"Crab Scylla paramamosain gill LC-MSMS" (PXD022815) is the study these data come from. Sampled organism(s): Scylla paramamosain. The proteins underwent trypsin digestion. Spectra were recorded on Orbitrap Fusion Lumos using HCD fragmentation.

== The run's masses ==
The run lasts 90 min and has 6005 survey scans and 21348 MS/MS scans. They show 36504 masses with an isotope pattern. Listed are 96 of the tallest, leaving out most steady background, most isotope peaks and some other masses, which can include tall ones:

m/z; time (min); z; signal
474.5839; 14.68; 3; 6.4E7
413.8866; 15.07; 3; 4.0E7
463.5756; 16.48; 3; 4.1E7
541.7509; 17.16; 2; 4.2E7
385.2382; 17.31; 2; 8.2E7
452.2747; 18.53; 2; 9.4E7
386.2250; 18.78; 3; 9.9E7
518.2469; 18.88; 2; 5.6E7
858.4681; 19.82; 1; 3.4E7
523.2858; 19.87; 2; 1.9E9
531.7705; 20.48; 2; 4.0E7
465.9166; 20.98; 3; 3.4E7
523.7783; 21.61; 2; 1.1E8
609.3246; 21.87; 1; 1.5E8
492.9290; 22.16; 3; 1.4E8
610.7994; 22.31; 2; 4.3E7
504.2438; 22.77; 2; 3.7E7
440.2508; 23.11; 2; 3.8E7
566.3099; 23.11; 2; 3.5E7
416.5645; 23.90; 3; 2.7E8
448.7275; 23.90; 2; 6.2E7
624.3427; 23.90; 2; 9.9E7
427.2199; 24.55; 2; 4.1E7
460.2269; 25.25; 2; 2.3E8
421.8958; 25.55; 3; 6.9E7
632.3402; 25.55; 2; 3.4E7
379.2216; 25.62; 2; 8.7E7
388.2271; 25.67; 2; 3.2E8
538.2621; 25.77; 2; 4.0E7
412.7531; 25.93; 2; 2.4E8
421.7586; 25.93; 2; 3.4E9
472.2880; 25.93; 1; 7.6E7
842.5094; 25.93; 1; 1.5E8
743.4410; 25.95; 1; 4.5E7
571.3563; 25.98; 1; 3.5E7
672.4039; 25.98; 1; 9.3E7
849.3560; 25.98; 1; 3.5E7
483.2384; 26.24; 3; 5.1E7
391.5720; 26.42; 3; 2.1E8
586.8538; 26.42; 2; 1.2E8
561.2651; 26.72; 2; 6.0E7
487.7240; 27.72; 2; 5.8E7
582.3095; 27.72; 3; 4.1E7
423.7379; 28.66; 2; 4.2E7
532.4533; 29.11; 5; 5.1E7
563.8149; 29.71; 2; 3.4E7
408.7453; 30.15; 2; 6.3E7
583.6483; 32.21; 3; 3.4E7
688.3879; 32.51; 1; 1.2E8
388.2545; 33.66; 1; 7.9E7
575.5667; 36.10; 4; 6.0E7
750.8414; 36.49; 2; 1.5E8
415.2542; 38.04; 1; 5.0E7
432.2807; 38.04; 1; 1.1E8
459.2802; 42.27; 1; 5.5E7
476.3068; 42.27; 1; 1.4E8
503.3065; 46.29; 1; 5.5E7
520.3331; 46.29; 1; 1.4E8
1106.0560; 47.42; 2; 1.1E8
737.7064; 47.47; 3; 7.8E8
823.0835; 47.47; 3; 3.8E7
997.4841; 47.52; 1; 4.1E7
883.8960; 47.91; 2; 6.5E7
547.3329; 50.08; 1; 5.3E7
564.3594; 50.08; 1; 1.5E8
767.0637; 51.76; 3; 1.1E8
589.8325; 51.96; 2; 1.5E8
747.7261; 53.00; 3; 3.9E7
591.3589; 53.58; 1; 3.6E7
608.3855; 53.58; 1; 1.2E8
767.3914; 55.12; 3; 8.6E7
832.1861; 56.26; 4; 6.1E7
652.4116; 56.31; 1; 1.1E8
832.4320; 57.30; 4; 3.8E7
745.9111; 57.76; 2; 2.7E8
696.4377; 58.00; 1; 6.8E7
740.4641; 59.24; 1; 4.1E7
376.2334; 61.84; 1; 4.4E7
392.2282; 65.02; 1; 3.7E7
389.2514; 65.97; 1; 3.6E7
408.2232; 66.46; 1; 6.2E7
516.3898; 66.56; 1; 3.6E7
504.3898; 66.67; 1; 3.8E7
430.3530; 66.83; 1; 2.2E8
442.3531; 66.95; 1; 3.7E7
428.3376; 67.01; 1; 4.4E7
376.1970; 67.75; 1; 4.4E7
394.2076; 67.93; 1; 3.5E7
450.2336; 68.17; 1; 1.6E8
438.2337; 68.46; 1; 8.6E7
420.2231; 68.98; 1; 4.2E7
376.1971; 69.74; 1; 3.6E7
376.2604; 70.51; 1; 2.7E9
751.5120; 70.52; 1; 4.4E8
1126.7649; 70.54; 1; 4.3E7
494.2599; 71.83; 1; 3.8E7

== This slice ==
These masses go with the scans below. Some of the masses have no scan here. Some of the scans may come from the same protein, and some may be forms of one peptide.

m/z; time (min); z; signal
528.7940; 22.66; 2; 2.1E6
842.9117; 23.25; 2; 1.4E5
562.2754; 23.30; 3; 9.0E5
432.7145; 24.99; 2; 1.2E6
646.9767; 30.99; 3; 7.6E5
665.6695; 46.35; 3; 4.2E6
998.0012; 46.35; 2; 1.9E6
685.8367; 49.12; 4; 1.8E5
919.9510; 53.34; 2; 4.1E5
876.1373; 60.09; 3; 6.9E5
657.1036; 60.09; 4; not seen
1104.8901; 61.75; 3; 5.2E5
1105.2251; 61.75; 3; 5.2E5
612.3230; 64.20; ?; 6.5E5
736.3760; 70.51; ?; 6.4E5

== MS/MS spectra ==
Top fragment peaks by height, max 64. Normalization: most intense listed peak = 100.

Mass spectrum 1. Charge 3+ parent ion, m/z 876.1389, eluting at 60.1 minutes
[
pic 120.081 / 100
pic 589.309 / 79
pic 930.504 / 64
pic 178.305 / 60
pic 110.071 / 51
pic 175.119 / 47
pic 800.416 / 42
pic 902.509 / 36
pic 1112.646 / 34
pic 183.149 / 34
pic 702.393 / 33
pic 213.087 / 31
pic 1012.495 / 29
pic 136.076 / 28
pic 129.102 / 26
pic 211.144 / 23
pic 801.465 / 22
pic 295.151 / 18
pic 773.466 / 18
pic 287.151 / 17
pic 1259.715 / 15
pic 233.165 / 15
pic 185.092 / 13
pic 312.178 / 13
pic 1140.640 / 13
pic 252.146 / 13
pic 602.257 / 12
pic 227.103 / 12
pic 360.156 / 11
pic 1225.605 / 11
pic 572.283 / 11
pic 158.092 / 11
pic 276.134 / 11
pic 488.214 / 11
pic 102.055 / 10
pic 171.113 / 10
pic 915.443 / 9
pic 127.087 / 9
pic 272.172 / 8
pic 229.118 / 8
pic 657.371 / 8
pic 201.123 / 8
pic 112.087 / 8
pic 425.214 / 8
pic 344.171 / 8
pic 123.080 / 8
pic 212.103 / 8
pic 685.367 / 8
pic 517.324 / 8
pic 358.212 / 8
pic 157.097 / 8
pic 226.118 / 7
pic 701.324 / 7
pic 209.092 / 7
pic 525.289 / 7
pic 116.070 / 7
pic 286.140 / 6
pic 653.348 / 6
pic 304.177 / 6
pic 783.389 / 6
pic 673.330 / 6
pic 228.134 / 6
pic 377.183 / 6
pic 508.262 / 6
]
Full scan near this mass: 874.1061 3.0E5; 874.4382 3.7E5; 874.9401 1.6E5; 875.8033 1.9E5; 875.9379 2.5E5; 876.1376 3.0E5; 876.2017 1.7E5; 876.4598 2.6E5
Explained peaks: y1 +R (175.119), y2 +H (312.178), y4 +NV (525.289), y5 +Q (653.348), y6 +F (800.416), y7 +D (915.443), y8 +P (1012.495), y11 +GGV (1225.605), b2 +FR (304.177), b5 +GLD (589.309), b6 +L (702.393), b7 +V (801.465), b8 +E (930.504), b10 +PL (1140.640), y1-NH3 (158.092), y2-NH3 (295.151), y4-NH3 (508.262), y6-NH3 (783.389), b2-NH3 (287.151), b3-NH3 (344.171), b5-NH3 (572.283), b6-NH3 (685.367), a7 (773.466), a8 (902.509), a10 (1112.646), int(GV-CO) (129.102), int(GV) (157.097), int(GL) (171.113), int(PL-CO) (183.149), int(PD-CO) (185.092), int(LD-CO) (201.123), int(EP-H2O) (209.092), int(PL) (211.144), int(PD) (213.087), int(EP) (227.103), int(LGG) (228.134), int(LD) (229.118), int(FQ) (276.134), int(GLD) (286.140), int(PLF) (358.212), int(PDF) (360.156), int(PDFQ) (488.214), int(PDFQN) (602.257), int(PDFQNV) (701.324), imm. E (102.055), imm. H (110.071), imm. R-NH3 (112.087), imm. F (120.081)
Top hit: FRGLDLVEPLFLGGVPDFQNVHR picked at isotope +1 - almost certain, 99%
Protein: Basement membrane-specific heparan sulfate proteoglycan core protein (O3P69_003490, A0AAW0UMJ9)

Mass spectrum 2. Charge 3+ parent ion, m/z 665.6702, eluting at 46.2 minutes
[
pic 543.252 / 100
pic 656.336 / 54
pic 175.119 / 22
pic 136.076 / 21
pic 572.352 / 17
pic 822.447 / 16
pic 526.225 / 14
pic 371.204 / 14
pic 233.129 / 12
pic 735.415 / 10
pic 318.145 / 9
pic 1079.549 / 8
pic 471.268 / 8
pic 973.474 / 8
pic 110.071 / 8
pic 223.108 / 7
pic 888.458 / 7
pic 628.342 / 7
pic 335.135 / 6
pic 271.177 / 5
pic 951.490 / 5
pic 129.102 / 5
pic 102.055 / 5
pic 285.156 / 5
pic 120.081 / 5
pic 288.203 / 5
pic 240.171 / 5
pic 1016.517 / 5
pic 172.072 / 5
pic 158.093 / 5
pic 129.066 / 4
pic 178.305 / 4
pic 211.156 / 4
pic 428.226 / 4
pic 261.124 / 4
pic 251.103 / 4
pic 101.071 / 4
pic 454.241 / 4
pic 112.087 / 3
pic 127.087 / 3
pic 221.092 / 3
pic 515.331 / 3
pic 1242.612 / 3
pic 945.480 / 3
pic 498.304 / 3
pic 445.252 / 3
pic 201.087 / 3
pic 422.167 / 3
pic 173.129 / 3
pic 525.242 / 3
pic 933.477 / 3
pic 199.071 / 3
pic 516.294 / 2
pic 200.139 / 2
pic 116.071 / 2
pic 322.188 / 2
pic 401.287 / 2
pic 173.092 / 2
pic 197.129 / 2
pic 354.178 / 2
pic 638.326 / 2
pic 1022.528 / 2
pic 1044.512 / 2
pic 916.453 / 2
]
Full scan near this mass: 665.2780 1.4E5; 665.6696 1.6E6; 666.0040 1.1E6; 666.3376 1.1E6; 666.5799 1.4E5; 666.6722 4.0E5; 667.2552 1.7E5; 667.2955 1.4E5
Explained peaks: y1 +R (175.119), y2 +L (288.203), y3 +I (401.287), y4 +N (515.331), y5 +G (572.352), y6 +Y (735.415), y7 +S (822.447), y8 +E (951.490), y9 +A (1022.528), y10 +G (1079.549), y11 +Y (1242.612), b3 +RVD (371.204), b4 +G (428.226), b5 +D (543.252), b6 +L (656.336), b8 +PY (916.453), b9 +G (973.474), b10 +A (1044.512), y1-NH3 (158.093), y2-NH3 (271.177), y4-NH3 (498.304), y8-H2O (933.477), b2-NH3++ (120.081), b3-NH3 (354.178), b5-H2O (525.242), b5-NH3 (526.225), b6-H2O (638.326), a6 (628.342), a8 (888.458), a9 (945.480), a10 (1016.517), int(GA-CO) (101.071), int(GA) (129.066), int(GN) (172.072), int(AE-CO) (173.092), int(AE) (201.087), int(YG) (221.092), int(SY-CO) (223.108), int(PY-CO) (233.129), int(SY) (251.103), int(PY) (261.124), int(GNI) (285.156), int(PYG) (318.145), int(YGN) (335.135), int(SYGN) (422.167), imm. E (102.055), imm. R-NH3 (112.087), imm. Y (136.076)
Top hit: RVDGDLPYGAESYGNILR - almost certain, 99%
Protein: Basement membrane-specific heparan sulfate proteoglycan core protein (O3P69_003490, A0AAW0UMJ9)

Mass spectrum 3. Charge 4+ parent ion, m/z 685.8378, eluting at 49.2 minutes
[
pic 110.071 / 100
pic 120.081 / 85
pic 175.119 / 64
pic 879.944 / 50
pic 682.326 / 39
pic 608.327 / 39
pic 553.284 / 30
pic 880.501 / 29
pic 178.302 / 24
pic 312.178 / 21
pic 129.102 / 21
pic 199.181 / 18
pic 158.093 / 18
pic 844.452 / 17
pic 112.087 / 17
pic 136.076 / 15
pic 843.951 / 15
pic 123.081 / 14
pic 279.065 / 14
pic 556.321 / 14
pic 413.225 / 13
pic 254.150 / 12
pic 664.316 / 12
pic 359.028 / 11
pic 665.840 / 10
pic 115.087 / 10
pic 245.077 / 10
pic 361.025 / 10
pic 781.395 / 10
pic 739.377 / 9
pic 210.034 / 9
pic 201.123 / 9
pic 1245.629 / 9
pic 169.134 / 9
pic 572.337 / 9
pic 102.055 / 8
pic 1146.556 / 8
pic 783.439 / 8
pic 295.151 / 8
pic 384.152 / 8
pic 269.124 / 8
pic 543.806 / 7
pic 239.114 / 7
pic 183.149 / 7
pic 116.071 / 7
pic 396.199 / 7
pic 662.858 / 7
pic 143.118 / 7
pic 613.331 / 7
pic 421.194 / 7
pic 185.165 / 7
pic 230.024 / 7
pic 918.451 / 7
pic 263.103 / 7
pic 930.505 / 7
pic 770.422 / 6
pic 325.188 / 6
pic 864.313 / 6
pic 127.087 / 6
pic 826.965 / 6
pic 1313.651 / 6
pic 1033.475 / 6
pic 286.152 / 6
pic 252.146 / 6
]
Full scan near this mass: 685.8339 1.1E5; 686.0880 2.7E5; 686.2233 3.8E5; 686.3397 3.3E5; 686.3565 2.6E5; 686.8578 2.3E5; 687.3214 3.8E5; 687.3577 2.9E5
Explained peaks: y1 +R (175.119), y2 +H (312.178), y3 +T (413.225), b9 (1033.475), b10 +L (1146.556), b11 +V (1245.629), b15++ (879.944), y1-NH3 (158.093), y2-NH3 (295.151), y3-NH3 (396.199), y5-CH4SO (553.284), y6-CH4SO (682.326), y7-CH4SO (781.395), y8-CH4SO (918.451), a3 (254.150), int(TH) (239.114), int(DE) (245.077), int(FD) (263.103), int(ER) (286.152), imm. E (102.055), imm. H (110.071), imm. R-NH3 (112.087), imm. F (120.081)
Top hit: (pyro)-QGIFDERFGLVIREDHVEGM(ox)THR - highly likely, 90%
Protein: Basement membrane-specific heparan sulfate proteoglycan core protein (O3P69_003490, A0AAW0UMJ9)

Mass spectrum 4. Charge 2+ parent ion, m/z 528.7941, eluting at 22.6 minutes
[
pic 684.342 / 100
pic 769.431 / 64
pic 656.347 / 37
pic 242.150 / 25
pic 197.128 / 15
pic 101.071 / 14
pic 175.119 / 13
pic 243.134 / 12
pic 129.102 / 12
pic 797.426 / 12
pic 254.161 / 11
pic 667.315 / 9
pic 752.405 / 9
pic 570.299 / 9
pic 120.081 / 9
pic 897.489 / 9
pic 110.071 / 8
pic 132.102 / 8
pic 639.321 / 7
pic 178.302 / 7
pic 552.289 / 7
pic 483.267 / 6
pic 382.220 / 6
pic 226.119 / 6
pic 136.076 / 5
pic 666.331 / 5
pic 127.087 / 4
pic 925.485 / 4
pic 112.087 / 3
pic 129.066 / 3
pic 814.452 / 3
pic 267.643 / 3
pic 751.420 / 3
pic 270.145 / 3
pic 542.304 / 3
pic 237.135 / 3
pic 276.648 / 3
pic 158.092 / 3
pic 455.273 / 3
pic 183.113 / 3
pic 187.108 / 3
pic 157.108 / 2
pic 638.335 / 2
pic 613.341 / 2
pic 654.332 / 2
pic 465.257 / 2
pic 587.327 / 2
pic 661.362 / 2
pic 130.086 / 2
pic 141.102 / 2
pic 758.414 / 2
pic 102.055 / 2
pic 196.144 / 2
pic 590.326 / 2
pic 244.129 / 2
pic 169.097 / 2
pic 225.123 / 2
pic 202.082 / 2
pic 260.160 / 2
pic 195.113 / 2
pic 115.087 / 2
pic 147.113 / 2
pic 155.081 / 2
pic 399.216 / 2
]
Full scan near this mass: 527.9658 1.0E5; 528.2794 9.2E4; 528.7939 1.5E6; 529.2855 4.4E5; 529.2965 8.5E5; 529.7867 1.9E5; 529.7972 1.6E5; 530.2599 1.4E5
Explained peaks: y1 +I (132.102), y2 +Q (260.160), b2 +RP (254.161), b3 +Q (382.220), b4 +T (483.267), b5 +S (570.299), b6 +N (684.342), b7 +I (797.426), b7++ (399.216), b8 +Q (925.485), y2-H2O (242.150), y2-NH3 (243.134), b2-NH3 (237.135), b4-H2O (465.257), b5-H2O (552.289), b5-H2O++ (276.648), b6-H2O (666.331), b6-NH3 (667.315), a4 (455.273), a5 (542.304), a6 (656.347), a7 (769.431), a8 (897.489), imm. Q (101.071), imm. R-NH3 (112.087)
Top hit: RPQTSNIQI - almost certain, 99%
Protein: Basement membrane-specific heparan sulfate proteoglycan core protein (O3P69_003490, A0AAW0UMJ9)

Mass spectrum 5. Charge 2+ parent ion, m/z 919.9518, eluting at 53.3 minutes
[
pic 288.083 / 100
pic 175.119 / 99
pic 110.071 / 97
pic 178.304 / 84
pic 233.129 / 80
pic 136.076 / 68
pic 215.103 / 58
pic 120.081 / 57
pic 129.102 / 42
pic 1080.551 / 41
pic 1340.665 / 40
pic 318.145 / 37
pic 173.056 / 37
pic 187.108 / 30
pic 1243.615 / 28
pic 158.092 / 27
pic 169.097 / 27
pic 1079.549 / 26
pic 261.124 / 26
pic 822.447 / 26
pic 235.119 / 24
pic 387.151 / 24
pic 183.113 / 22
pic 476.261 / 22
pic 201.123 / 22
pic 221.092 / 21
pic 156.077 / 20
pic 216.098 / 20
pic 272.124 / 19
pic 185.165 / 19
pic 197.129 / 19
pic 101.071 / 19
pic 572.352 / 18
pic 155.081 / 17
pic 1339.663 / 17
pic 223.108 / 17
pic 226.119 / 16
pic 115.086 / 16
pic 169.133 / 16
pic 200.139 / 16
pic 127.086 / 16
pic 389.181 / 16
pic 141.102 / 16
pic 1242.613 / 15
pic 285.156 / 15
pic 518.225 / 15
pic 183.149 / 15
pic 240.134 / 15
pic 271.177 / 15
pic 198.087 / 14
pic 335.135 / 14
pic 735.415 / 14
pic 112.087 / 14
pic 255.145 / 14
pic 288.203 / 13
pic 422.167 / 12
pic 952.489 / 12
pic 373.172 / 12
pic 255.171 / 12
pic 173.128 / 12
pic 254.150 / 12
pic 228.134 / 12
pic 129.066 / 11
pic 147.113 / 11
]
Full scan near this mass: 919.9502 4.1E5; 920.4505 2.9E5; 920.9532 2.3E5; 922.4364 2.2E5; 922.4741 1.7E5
Against scan 2, this peptide measures about 156.10 Da lighter. Recurring here: that scan's y1, y2, y5, y6, y7, y10 and y11. Moved by the same mass: that scan's b3 to 215.103 (b2 here), b4 to 272.124 (b3 here), b5 to 387.151 (b4 here).
Explained peaks: y1 +R (175.119), y2 +L (288.203), y5 +GNI (572.352), y6 +Y (735.415), y7 +S (822.447), y10 +GAE (1079.549), y11 +Y (1242.613), y12 +P (1339.663), b2 +VD (215.103), b3 +G (272.124), b4 +D (387.151), y1-NH3 (158.092), y2-NH3 (271.177), a2 (187.108), int(GNI) (285.156), int(DGD) (288.083), int(PYG) (318.145), int(YGN) (335.135), int(PYGA) (389.181), int(SYGN) (422.167), int(PYGAE) (518.225), imm. R-NH3 (112.087), imm. Y (136.076)
Top hit: VDGDLPYGAESYGNILR - almost certain, 99%
Protein: Basement membrane-specific heparan sulfate proteoglycan core protein (O3P69_003490, A0AAW0UMJ9)

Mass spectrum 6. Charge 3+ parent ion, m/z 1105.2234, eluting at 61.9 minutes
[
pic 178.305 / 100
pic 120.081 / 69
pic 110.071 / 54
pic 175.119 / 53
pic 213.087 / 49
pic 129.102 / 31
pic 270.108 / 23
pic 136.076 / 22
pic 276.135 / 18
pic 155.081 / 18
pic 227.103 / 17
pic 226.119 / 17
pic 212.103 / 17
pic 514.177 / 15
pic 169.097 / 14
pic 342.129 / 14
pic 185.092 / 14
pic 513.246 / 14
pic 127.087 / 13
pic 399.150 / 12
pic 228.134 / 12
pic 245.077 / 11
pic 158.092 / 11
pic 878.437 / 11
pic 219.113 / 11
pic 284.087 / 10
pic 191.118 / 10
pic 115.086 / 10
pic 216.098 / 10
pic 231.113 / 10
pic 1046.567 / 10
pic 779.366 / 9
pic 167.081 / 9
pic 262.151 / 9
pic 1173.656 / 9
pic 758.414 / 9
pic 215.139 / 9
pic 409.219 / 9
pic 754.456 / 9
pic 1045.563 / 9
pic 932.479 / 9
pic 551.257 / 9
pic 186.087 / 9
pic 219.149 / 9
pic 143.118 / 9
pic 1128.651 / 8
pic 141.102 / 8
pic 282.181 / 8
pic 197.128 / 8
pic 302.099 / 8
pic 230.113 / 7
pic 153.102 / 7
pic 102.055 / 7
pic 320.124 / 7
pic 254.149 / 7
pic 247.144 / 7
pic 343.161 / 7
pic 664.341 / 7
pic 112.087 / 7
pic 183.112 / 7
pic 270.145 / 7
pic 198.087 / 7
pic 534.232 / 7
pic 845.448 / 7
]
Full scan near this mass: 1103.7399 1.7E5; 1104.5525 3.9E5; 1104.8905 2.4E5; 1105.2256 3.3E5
Explained peaks: y1 +R (175.119), y8 (754.456), y11 +FNI (1128.651), b3 +AGP (226.119), y1-NH3 (158.092), imm. E (102.055), imm. R-NH3 (112.087), imm. F (120.081), imm. Y (136.076)
Top hit: AGPDEGDFVAFGLTGGYPEFRFNIGAGPAIIR picked at isotope +2 - about even, 60%
Protein: Basement membrane-specific heparan sulfate proteoglycan core protein (O3P69_003490, A0AAW0UMJ9), if the peptide is right

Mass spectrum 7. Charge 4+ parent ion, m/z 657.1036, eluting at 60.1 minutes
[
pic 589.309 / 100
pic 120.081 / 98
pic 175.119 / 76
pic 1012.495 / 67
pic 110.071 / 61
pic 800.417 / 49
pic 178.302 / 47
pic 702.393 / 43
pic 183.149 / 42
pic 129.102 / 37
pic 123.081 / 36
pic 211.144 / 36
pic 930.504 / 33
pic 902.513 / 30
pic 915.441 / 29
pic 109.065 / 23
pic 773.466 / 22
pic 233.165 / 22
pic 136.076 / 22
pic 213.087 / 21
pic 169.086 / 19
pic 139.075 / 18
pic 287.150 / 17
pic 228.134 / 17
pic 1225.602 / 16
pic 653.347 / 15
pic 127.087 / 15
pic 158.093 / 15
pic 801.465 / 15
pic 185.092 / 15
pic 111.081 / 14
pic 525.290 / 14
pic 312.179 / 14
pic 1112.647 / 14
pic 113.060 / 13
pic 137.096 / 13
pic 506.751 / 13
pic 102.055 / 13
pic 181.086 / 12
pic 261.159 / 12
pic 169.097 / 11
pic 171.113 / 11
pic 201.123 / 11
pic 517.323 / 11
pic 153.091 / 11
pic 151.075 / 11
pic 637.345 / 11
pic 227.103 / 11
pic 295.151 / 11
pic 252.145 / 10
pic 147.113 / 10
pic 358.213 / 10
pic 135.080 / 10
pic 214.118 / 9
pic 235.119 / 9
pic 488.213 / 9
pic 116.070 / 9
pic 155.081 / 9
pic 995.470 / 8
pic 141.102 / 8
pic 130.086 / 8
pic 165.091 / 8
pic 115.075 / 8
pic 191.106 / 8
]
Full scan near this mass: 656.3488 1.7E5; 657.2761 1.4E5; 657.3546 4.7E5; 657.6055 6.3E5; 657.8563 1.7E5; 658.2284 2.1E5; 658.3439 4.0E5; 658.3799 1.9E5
Explained peaks: y1 +R (175.119), y2 +H (312.179), y4 +NV (525.290), y5 +Q (653.347), y6 +F (800.417), y7 +D (915.441), y8 +P (1012.495), y8++ (506.751), y11 +GGV (1225.602), b5 (589.309), b6 +L (702.393), b7 +V (801.465), b8 +E (930.504), y1-NH3 (158.093), y2-NH3 (295.151), y8-NH3 (995.470), b2-NH3 (287.150), a7 (773.466), a8 (902.513), int(GL) (171.113), int(PL-CO) (183.149), int(PD-CO) (185.092), int(PL) (211.144), int(PD) (213.087), int(NV) (214.118), int(EP) (227.103), int(LGG) (228.134), int(LF-CO) (233.165), int(LF) (261.159), int(PLF) (358.213), int(PDFQ) (488.213), imm. E (102.055), imm. H (110.071), imm. F (120.081)
Top hit: FRGLDLVEPLFLGGVPDFQNVHR - almost certain, 99%
Protein: Basement membrane-specific heparan sulfate proteoglycan core protein (O3P69_003490, A0AAW0UMJ9)

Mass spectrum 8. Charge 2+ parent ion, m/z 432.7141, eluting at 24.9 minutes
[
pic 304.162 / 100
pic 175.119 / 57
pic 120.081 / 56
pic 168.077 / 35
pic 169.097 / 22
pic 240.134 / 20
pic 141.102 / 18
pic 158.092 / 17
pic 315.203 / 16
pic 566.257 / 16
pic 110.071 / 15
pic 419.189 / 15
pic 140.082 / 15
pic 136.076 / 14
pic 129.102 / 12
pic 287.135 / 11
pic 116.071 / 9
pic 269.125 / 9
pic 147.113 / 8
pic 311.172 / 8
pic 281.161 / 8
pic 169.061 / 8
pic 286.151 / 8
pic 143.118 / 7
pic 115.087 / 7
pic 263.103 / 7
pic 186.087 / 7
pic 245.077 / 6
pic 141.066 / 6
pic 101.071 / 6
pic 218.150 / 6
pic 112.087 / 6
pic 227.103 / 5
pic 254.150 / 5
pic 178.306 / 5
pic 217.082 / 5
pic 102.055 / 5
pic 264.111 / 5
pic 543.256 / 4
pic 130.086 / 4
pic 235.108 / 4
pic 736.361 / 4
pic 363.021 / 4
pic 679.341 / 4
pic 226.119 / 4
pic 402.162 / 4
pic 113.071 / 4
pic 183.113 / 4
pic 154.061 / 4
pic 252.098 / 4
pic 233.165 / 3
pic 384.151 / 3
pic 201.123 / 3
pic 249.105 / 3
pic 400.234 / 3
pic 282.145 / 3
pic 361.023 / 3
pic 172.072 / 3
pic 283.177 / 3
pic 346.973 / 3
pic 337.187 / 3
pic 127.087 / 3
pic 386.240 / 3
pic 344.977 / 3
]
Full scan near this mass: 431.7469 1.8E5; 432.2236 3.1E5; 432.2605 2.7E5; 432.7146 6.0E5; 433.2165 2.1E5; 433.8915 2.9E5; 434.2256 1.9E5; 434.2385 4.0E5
Explained peaks: y1 +R (175.119), y2 +E (304.162), y3 +D (419.189), y4 +F (566.257), y5 +I (679.341), y6 +G (736.361), b2 +QG (186.087), y2-H2O (286.151), y2-NH3 (287.135), y3-NH3 (402.162), b2-H2O (168.077), b2-NH3 (169.061), b3-H2O (281.161), b3-NH3 (282.145), b5-H2O (543.256), a1 (101.071), a2 (158.092), int(DE-CO) (217.082), int(FD-CO) (235.108), int(DE) (245.077), int(FD) (263.103), imm. E (102.055), imm. R-NH3 (112.087), imm. F (120.081)
Top hit: QGIFDER - almost certain, 99%
Protein: Basement membrane-specific heparan sulfate proteoglycan core protein (O3P69_003490, A0AAW0UMJ9)

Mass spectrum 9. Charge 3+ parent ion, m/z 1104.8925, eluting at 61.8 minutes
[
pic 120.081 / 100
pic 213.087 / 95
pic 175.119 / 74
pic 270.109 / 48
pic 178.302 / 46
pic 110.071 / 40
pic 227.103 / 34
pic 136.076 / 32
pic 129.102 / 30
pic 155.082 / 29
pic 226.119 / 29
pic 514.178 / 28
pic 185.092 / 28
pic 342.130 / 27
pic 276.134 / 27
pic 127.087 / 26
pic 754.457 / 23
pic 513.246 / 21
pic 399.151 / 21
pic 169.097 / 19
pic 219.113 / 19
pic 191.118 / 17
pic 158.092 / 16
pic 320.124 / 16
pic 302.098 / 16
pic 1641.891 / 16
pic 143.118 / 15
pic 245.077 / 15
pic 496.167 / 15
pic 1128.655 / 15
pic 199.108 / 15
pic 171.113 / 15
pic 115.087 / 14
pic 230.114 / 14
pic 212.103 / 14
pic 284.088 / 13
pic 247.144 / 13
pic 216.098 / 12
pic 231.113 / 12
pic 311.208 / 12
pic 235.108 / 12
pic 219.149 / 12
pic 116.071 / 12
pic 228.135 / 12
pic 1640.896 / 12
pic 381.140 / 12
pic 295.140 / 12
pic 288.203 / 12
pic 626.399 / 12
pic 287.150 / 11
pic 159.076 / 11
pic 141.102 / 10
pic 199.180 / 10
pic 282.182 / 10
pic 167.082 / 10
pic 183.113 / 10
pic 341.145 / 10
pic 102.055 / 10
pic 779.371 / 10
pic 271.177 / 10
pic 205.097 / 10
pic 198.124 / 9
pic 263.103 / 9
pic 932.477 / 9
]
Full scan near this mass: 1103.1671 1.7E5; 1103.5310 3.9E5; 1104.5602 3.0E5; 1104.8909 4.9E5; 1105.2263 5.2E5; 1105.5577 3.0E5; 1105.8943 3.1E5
Explained peaks: y1 +R (175.119), y2 +I (288.203), y6 (626.399), y8 +GA (754.457), y11 +FNI (1128.655), b3 +AGP (226.119), b4 +D (341.145), y1-NH3 (158.092), y2-NH3 (271.177), y15-NH3 (1640.896), a3 (198.124), int(TGG) (216.098), int(GPD) (270.109), int(AFG) (276.134), int(PAI) (282.182), int(DEG-H2O) (284.088), int(DEG) (302.098), int(GDF) (320.124), int(PDE) (342.130), int(GPDE) (399.151), int(PDEGD) (514.178), imm. E (102.055), imm. F (120.081), imm. Y (136.076), y15-NH3 isotope (1641.891)
Top hit: AGPDEGDFVAFGLTGGYPEFRFNIGAGPAIIR picked at isotope +1 - about even, 60%
Protein: Basement membrane-specific heparan sulfate proteoglycan core protein (O3P69_003490, A0AAW0UMJ9), if the peptide is right

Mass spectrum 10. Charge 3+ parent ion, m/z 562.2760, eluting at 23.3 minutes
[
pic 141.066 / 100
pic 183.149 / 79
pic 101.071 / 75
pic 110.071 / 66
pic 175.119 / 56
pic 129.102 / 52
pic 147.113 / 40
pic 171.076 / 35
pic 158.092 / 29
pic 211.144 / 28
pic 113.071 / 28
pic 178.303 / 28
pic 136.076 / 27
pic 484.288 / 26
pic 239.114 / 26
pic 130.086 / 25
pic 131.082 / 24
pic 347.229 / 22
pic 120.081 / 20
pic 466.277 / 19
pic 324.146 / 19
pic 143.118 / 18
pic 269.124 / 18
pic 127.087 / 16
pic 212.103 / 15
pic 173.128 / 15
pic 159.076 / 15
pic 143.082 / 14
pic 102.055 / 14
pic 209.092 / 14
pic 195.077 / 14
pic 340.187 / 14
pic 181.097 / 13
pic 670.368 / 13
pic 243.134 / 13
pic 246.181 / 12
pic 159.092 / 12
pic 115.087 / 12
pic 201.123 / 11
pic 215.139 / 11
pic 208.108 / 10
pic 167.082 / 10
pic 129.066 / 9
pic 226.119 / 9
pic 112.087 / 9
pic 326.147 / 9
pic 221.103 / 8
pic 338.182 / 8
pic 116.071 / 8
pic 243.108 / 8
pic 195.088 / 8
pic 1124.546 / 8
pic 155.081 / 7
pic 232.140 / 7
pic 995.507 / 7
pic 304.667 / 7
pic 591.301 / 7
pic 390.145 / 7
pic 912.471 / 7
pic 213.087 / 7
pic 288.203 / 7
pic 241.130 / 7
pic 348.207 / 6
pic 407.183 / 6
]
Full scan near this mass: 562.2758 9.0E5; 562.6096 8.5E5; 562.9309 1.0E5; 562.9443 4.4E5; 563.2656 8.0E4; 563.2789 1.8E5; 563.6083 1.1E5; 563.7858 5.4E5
Explained peaks: y1 +K (147.113), y2 +V (246.181), y3 +T (347.229), y4 +H (484.288), y5 +W (670.368), y7 +NQ (912.471), b2 +GT (159.076), y1-H2O (129.102), y1-NH3 (130.086), y4-H2O (466.277), y8-CH4SO (995.507), y9-CH4SO (1124.546), b2-H2O (141.066), b3-H2O (269.124), a2 (131.082), int(HTV) (338.182), int(PLE) (340.187), int(M(ox)NQ) (390.145), imm. Q (101.071), imm. E (102.055), imm. H (110.071), imm. W (159.092)
Top hit: GTQPLEM(ox)NQWHTVK - almost certain, 99%
Protein: Basement membrane-specific heparan sulfate proteoglycan core protein (O3P69_003490, A0AAW0UMJ9)

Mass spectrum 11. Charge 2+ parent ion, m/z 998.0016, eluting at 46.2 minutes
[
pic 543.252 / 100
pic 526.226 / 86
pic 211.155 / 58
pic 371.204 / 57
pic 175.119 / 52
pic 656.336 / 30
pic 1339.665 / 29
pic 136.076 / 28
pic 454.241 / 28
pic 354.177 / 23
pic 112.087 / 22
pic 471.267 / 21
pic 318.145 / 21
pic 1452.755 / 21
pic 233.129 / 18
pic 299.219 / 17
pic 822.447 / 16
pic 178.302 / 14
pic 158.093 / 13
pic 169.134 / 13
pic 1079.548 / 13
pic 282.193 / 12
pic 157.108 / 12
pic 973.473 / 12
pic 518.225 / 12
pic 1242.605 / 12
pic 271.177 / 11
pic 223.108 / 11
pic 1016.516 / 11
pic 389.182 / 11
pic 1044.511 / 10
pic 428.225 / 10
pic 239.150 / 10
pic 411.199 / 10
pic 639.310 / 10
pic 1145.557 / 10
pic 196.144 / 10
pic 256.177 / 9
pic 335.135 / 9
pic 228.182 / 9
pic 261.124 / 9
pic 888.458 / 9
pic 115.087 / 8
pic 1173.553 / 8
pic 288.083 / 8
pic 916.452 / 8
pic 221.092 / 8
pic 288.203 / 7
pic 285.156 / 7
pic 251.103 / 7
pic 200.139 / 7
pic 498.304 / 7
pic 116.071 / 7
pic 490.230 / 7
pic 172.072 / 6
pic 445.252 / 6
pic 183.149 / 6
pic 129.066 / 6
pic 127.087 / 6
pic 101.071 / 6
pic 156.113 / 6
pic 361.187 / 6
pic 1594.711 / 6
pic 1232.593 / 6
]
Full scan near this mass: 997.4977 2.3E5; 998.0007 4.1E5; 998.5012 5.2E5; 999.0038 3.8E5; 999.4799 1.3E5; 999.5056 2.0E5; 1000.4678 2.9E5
Same neutral mass as scan 2, at another charge and at about the same time. Shared peaks include scan 2's b8, b9, b10, y1, y2, y7, y10 and y11.
Explained peaks: y1 +R (175.119), y2 +L (288.203), y7 (822.447), y10 +GAE (1079.548), y11 +Y (1242.605), y12 +P (1339.665), y13 +L (1452.755), b2 +RV (256.177), b3 +D (371.204), b4 +G (428.225), b5 +D (543.252), b6 +L (656.336), b8 +PY (916.452), b9 +G (973.473), b10 +A (1044.511), b11 +E (1173.553), b15 (1594.711), y1-H2O (157.108), y1-NH3 (158.093), y2-NH3 (271.177), y4-NH3 (498.304), b2-NH3 (239.150), b3-NH3 (354.177), b4-NH3 (411.199), b5-NH3 (526.226), b6-NH3 (639.310), a2 (228.182), a8 (888.458), a10 (1016.516), a11 (1145.557), int(GA-CO) (101.071), int(GA) (129.066), int(GN) (172.072), int(YG) (221.092), int(SY-CO) (223.108), int(PY-CO) (233.129), int(SY) (251.103), int(PY) (261.124), int(GNI) (285.156), int(DGD) (288.083), int(PYG) (318.145), int(YGN) (335.135), int(PYGA) (389.182), int(PYGAE) (518.225), imm. R-NH3 (112.087), imm. Y (136.076)
Top hit: RVDGDLPYGAESYGNILR - almost certain, 99%
Protein: Basement membrane-specific heparan sulfate proteoglycan core protein (O3P69_003490, A0AAW0UMJ9)

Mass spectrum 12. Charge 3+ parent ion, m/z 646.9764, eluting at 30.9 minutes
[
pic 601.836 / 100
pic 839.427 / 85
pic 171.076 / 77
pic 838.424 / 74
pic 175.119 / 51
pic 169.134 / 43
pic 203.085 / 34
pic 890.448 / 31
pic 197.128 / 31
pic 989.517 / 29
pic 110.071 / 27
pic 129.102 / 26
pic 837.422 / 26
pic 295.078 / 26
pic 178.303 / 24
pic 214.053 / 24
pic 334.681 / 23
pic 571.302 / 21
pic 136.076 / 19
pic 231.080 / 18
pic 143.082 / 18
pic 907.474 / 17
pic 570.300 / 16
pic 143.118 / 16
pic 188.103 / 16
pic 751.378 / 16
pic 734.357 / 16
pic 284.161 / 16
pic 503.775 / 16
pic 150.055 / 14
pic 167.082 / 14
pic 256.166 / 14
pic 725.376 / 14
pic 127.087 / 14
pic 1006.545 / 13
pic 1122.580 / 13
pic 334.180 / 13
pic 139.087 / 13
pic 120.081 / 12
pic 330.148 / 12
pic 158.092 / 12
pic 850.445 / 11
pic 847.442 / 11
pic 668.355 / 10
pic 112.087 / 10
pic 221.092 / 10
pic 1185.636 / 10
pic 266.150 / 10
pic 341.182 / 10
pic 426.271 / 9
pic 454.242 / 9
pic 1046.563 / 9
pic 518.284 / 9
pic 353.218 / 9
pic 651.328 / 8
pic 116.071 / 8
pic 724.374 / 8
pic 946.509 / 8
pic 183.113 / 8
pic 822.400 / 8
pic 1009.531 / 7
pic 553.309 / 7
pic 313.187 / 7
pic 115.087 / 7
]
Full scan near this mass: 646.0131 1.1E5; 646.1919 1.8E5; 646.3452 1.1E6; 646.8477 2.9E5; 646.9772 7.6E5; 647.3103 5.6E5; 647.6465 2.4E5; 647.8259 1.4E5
Explained peaks: y1 +R (175.119), y6 (751.378), y7 +V (850.445), y8 +G (907.474), y8++ (454.242), y9 +V (1006.545), y9++ (503.775), y10++ +V (553.309), y11++ +P (601.836), b2 +M(ox)M(ox) (295.078), y1-NH3 (158.092), y4-NH3 (518.284), y6-NH3 (734.357), y8-NH3 (890.448), y9-NH3 (989.517), y11-NH3 (1185.636), b2-CH4SO (231.080), b3-CH4SO (330.148), int(VVG) (256.166), int(PVVG) (353.218), imm. R-NH3 (112.087), imm. F (120.081)
Top hit: M(ox)M(ox)VNGGDPVVGVSEGRFR - highly likely, 90%
Protein: Basement membrane-specific heparan sulfate proteoglycan core protein (O3P69_003490, A0AAW0UMJ9)

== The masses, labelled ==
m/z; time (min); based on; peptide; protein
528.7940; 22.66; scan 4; RPQTSNIQI; Basement membrane-specific heparan sulfate proteoglycan core protein (A0AAW0UMJ9)
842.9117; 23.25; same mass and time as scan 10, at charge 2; GTQPLEM(ox)NQWHTVK; Basement membrane-specific heparan sulfate proteoglycan core protein (A0AAW0UMJ9)
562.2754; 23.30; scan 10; GTQPLEM(ox)NQWHTVK; Basement membrane-specific heparan sulfate proteoglycan core protein (A0AAW0UMJ9)
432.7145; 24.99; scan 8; QGIFDER; Basement membrane-specific heparan sulfate proteoglycan core protein (A0AAW0UMJ9)
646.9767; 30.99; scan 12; M(ox)M(ox)VNGGDPVVGVSEGRFR; Basement membrane-specific heparan sulfate proteoglycan core protein (A0AAW0UMJ9)
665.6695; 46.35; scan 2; RVDGDLPYGAESYGNILR; Basement membrane-specific heparan sulfate proteoglycan core protein (A0AAW0UMJ9)
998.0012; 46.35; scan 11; RVDGDLPYGAESYGNILR; Basement membrane-specific heparan sulfate proteoglycan core protein (A0AAW0UMJ9)
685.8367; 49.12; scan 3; (pyro)-QGIFDERFGLVIREDHVEGM(ox)THR; Basement membrane-specific heparan sulfate proteoglycan core protein (A0AAW0UMJ9)
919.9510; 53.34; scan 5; VDGDLPYGAESYGNILR; Basement membrane-specific heparan sulfate proteoglycan core protein (A0AAW0UMJ9)
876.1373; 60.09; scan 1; FRGLDLVEPLFLGGVPDFQNVHR picked at isotope +1; Basement membrane-specific heparan sulfate proteoglycan core protein (A0AAW0UMJ9)
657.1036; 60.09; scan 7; FRGLDLVEPLFLGGVPDFQNVHR; Basement membrane-specific heparan sulfate proteoglycan core protein (A0AAW0UMJ9)
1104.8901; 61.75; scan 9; AGPDEGDFVAFGLTGGYPEFRFNIGAGPAIIR picked at isotope +1 (uncertain); Basement membrane-specific heparan sulfate proteoglycan core protein (A0AAW0UMJ9), if the peptide is right
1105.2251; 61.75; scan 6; AGPDEGDFVAFGLTGGYPEFRFNIGAGPAIIR picked at isotope +2 (uncertain); Basement membrane-specific heparan sulfate proteoglycan core protein (A0AAW0UMJ9), if the peptide is right
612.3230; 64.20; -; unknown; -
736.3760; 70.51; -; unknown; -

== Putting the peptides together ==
- Scans 1, 2, 3, 4, 5, 7, 8, 10, 11 and 12: 8 peptides of Basement membrane-specific heparan sulfate proteoglycan core protein (O3P69_003490, A0AAW0UMJ9). These scans cover residues 1853-1861, 1892-1909, 1927-1949, 2101-2114 and 2124-2162 of its 2735 residues. Scans 6 and 9 may belong here too.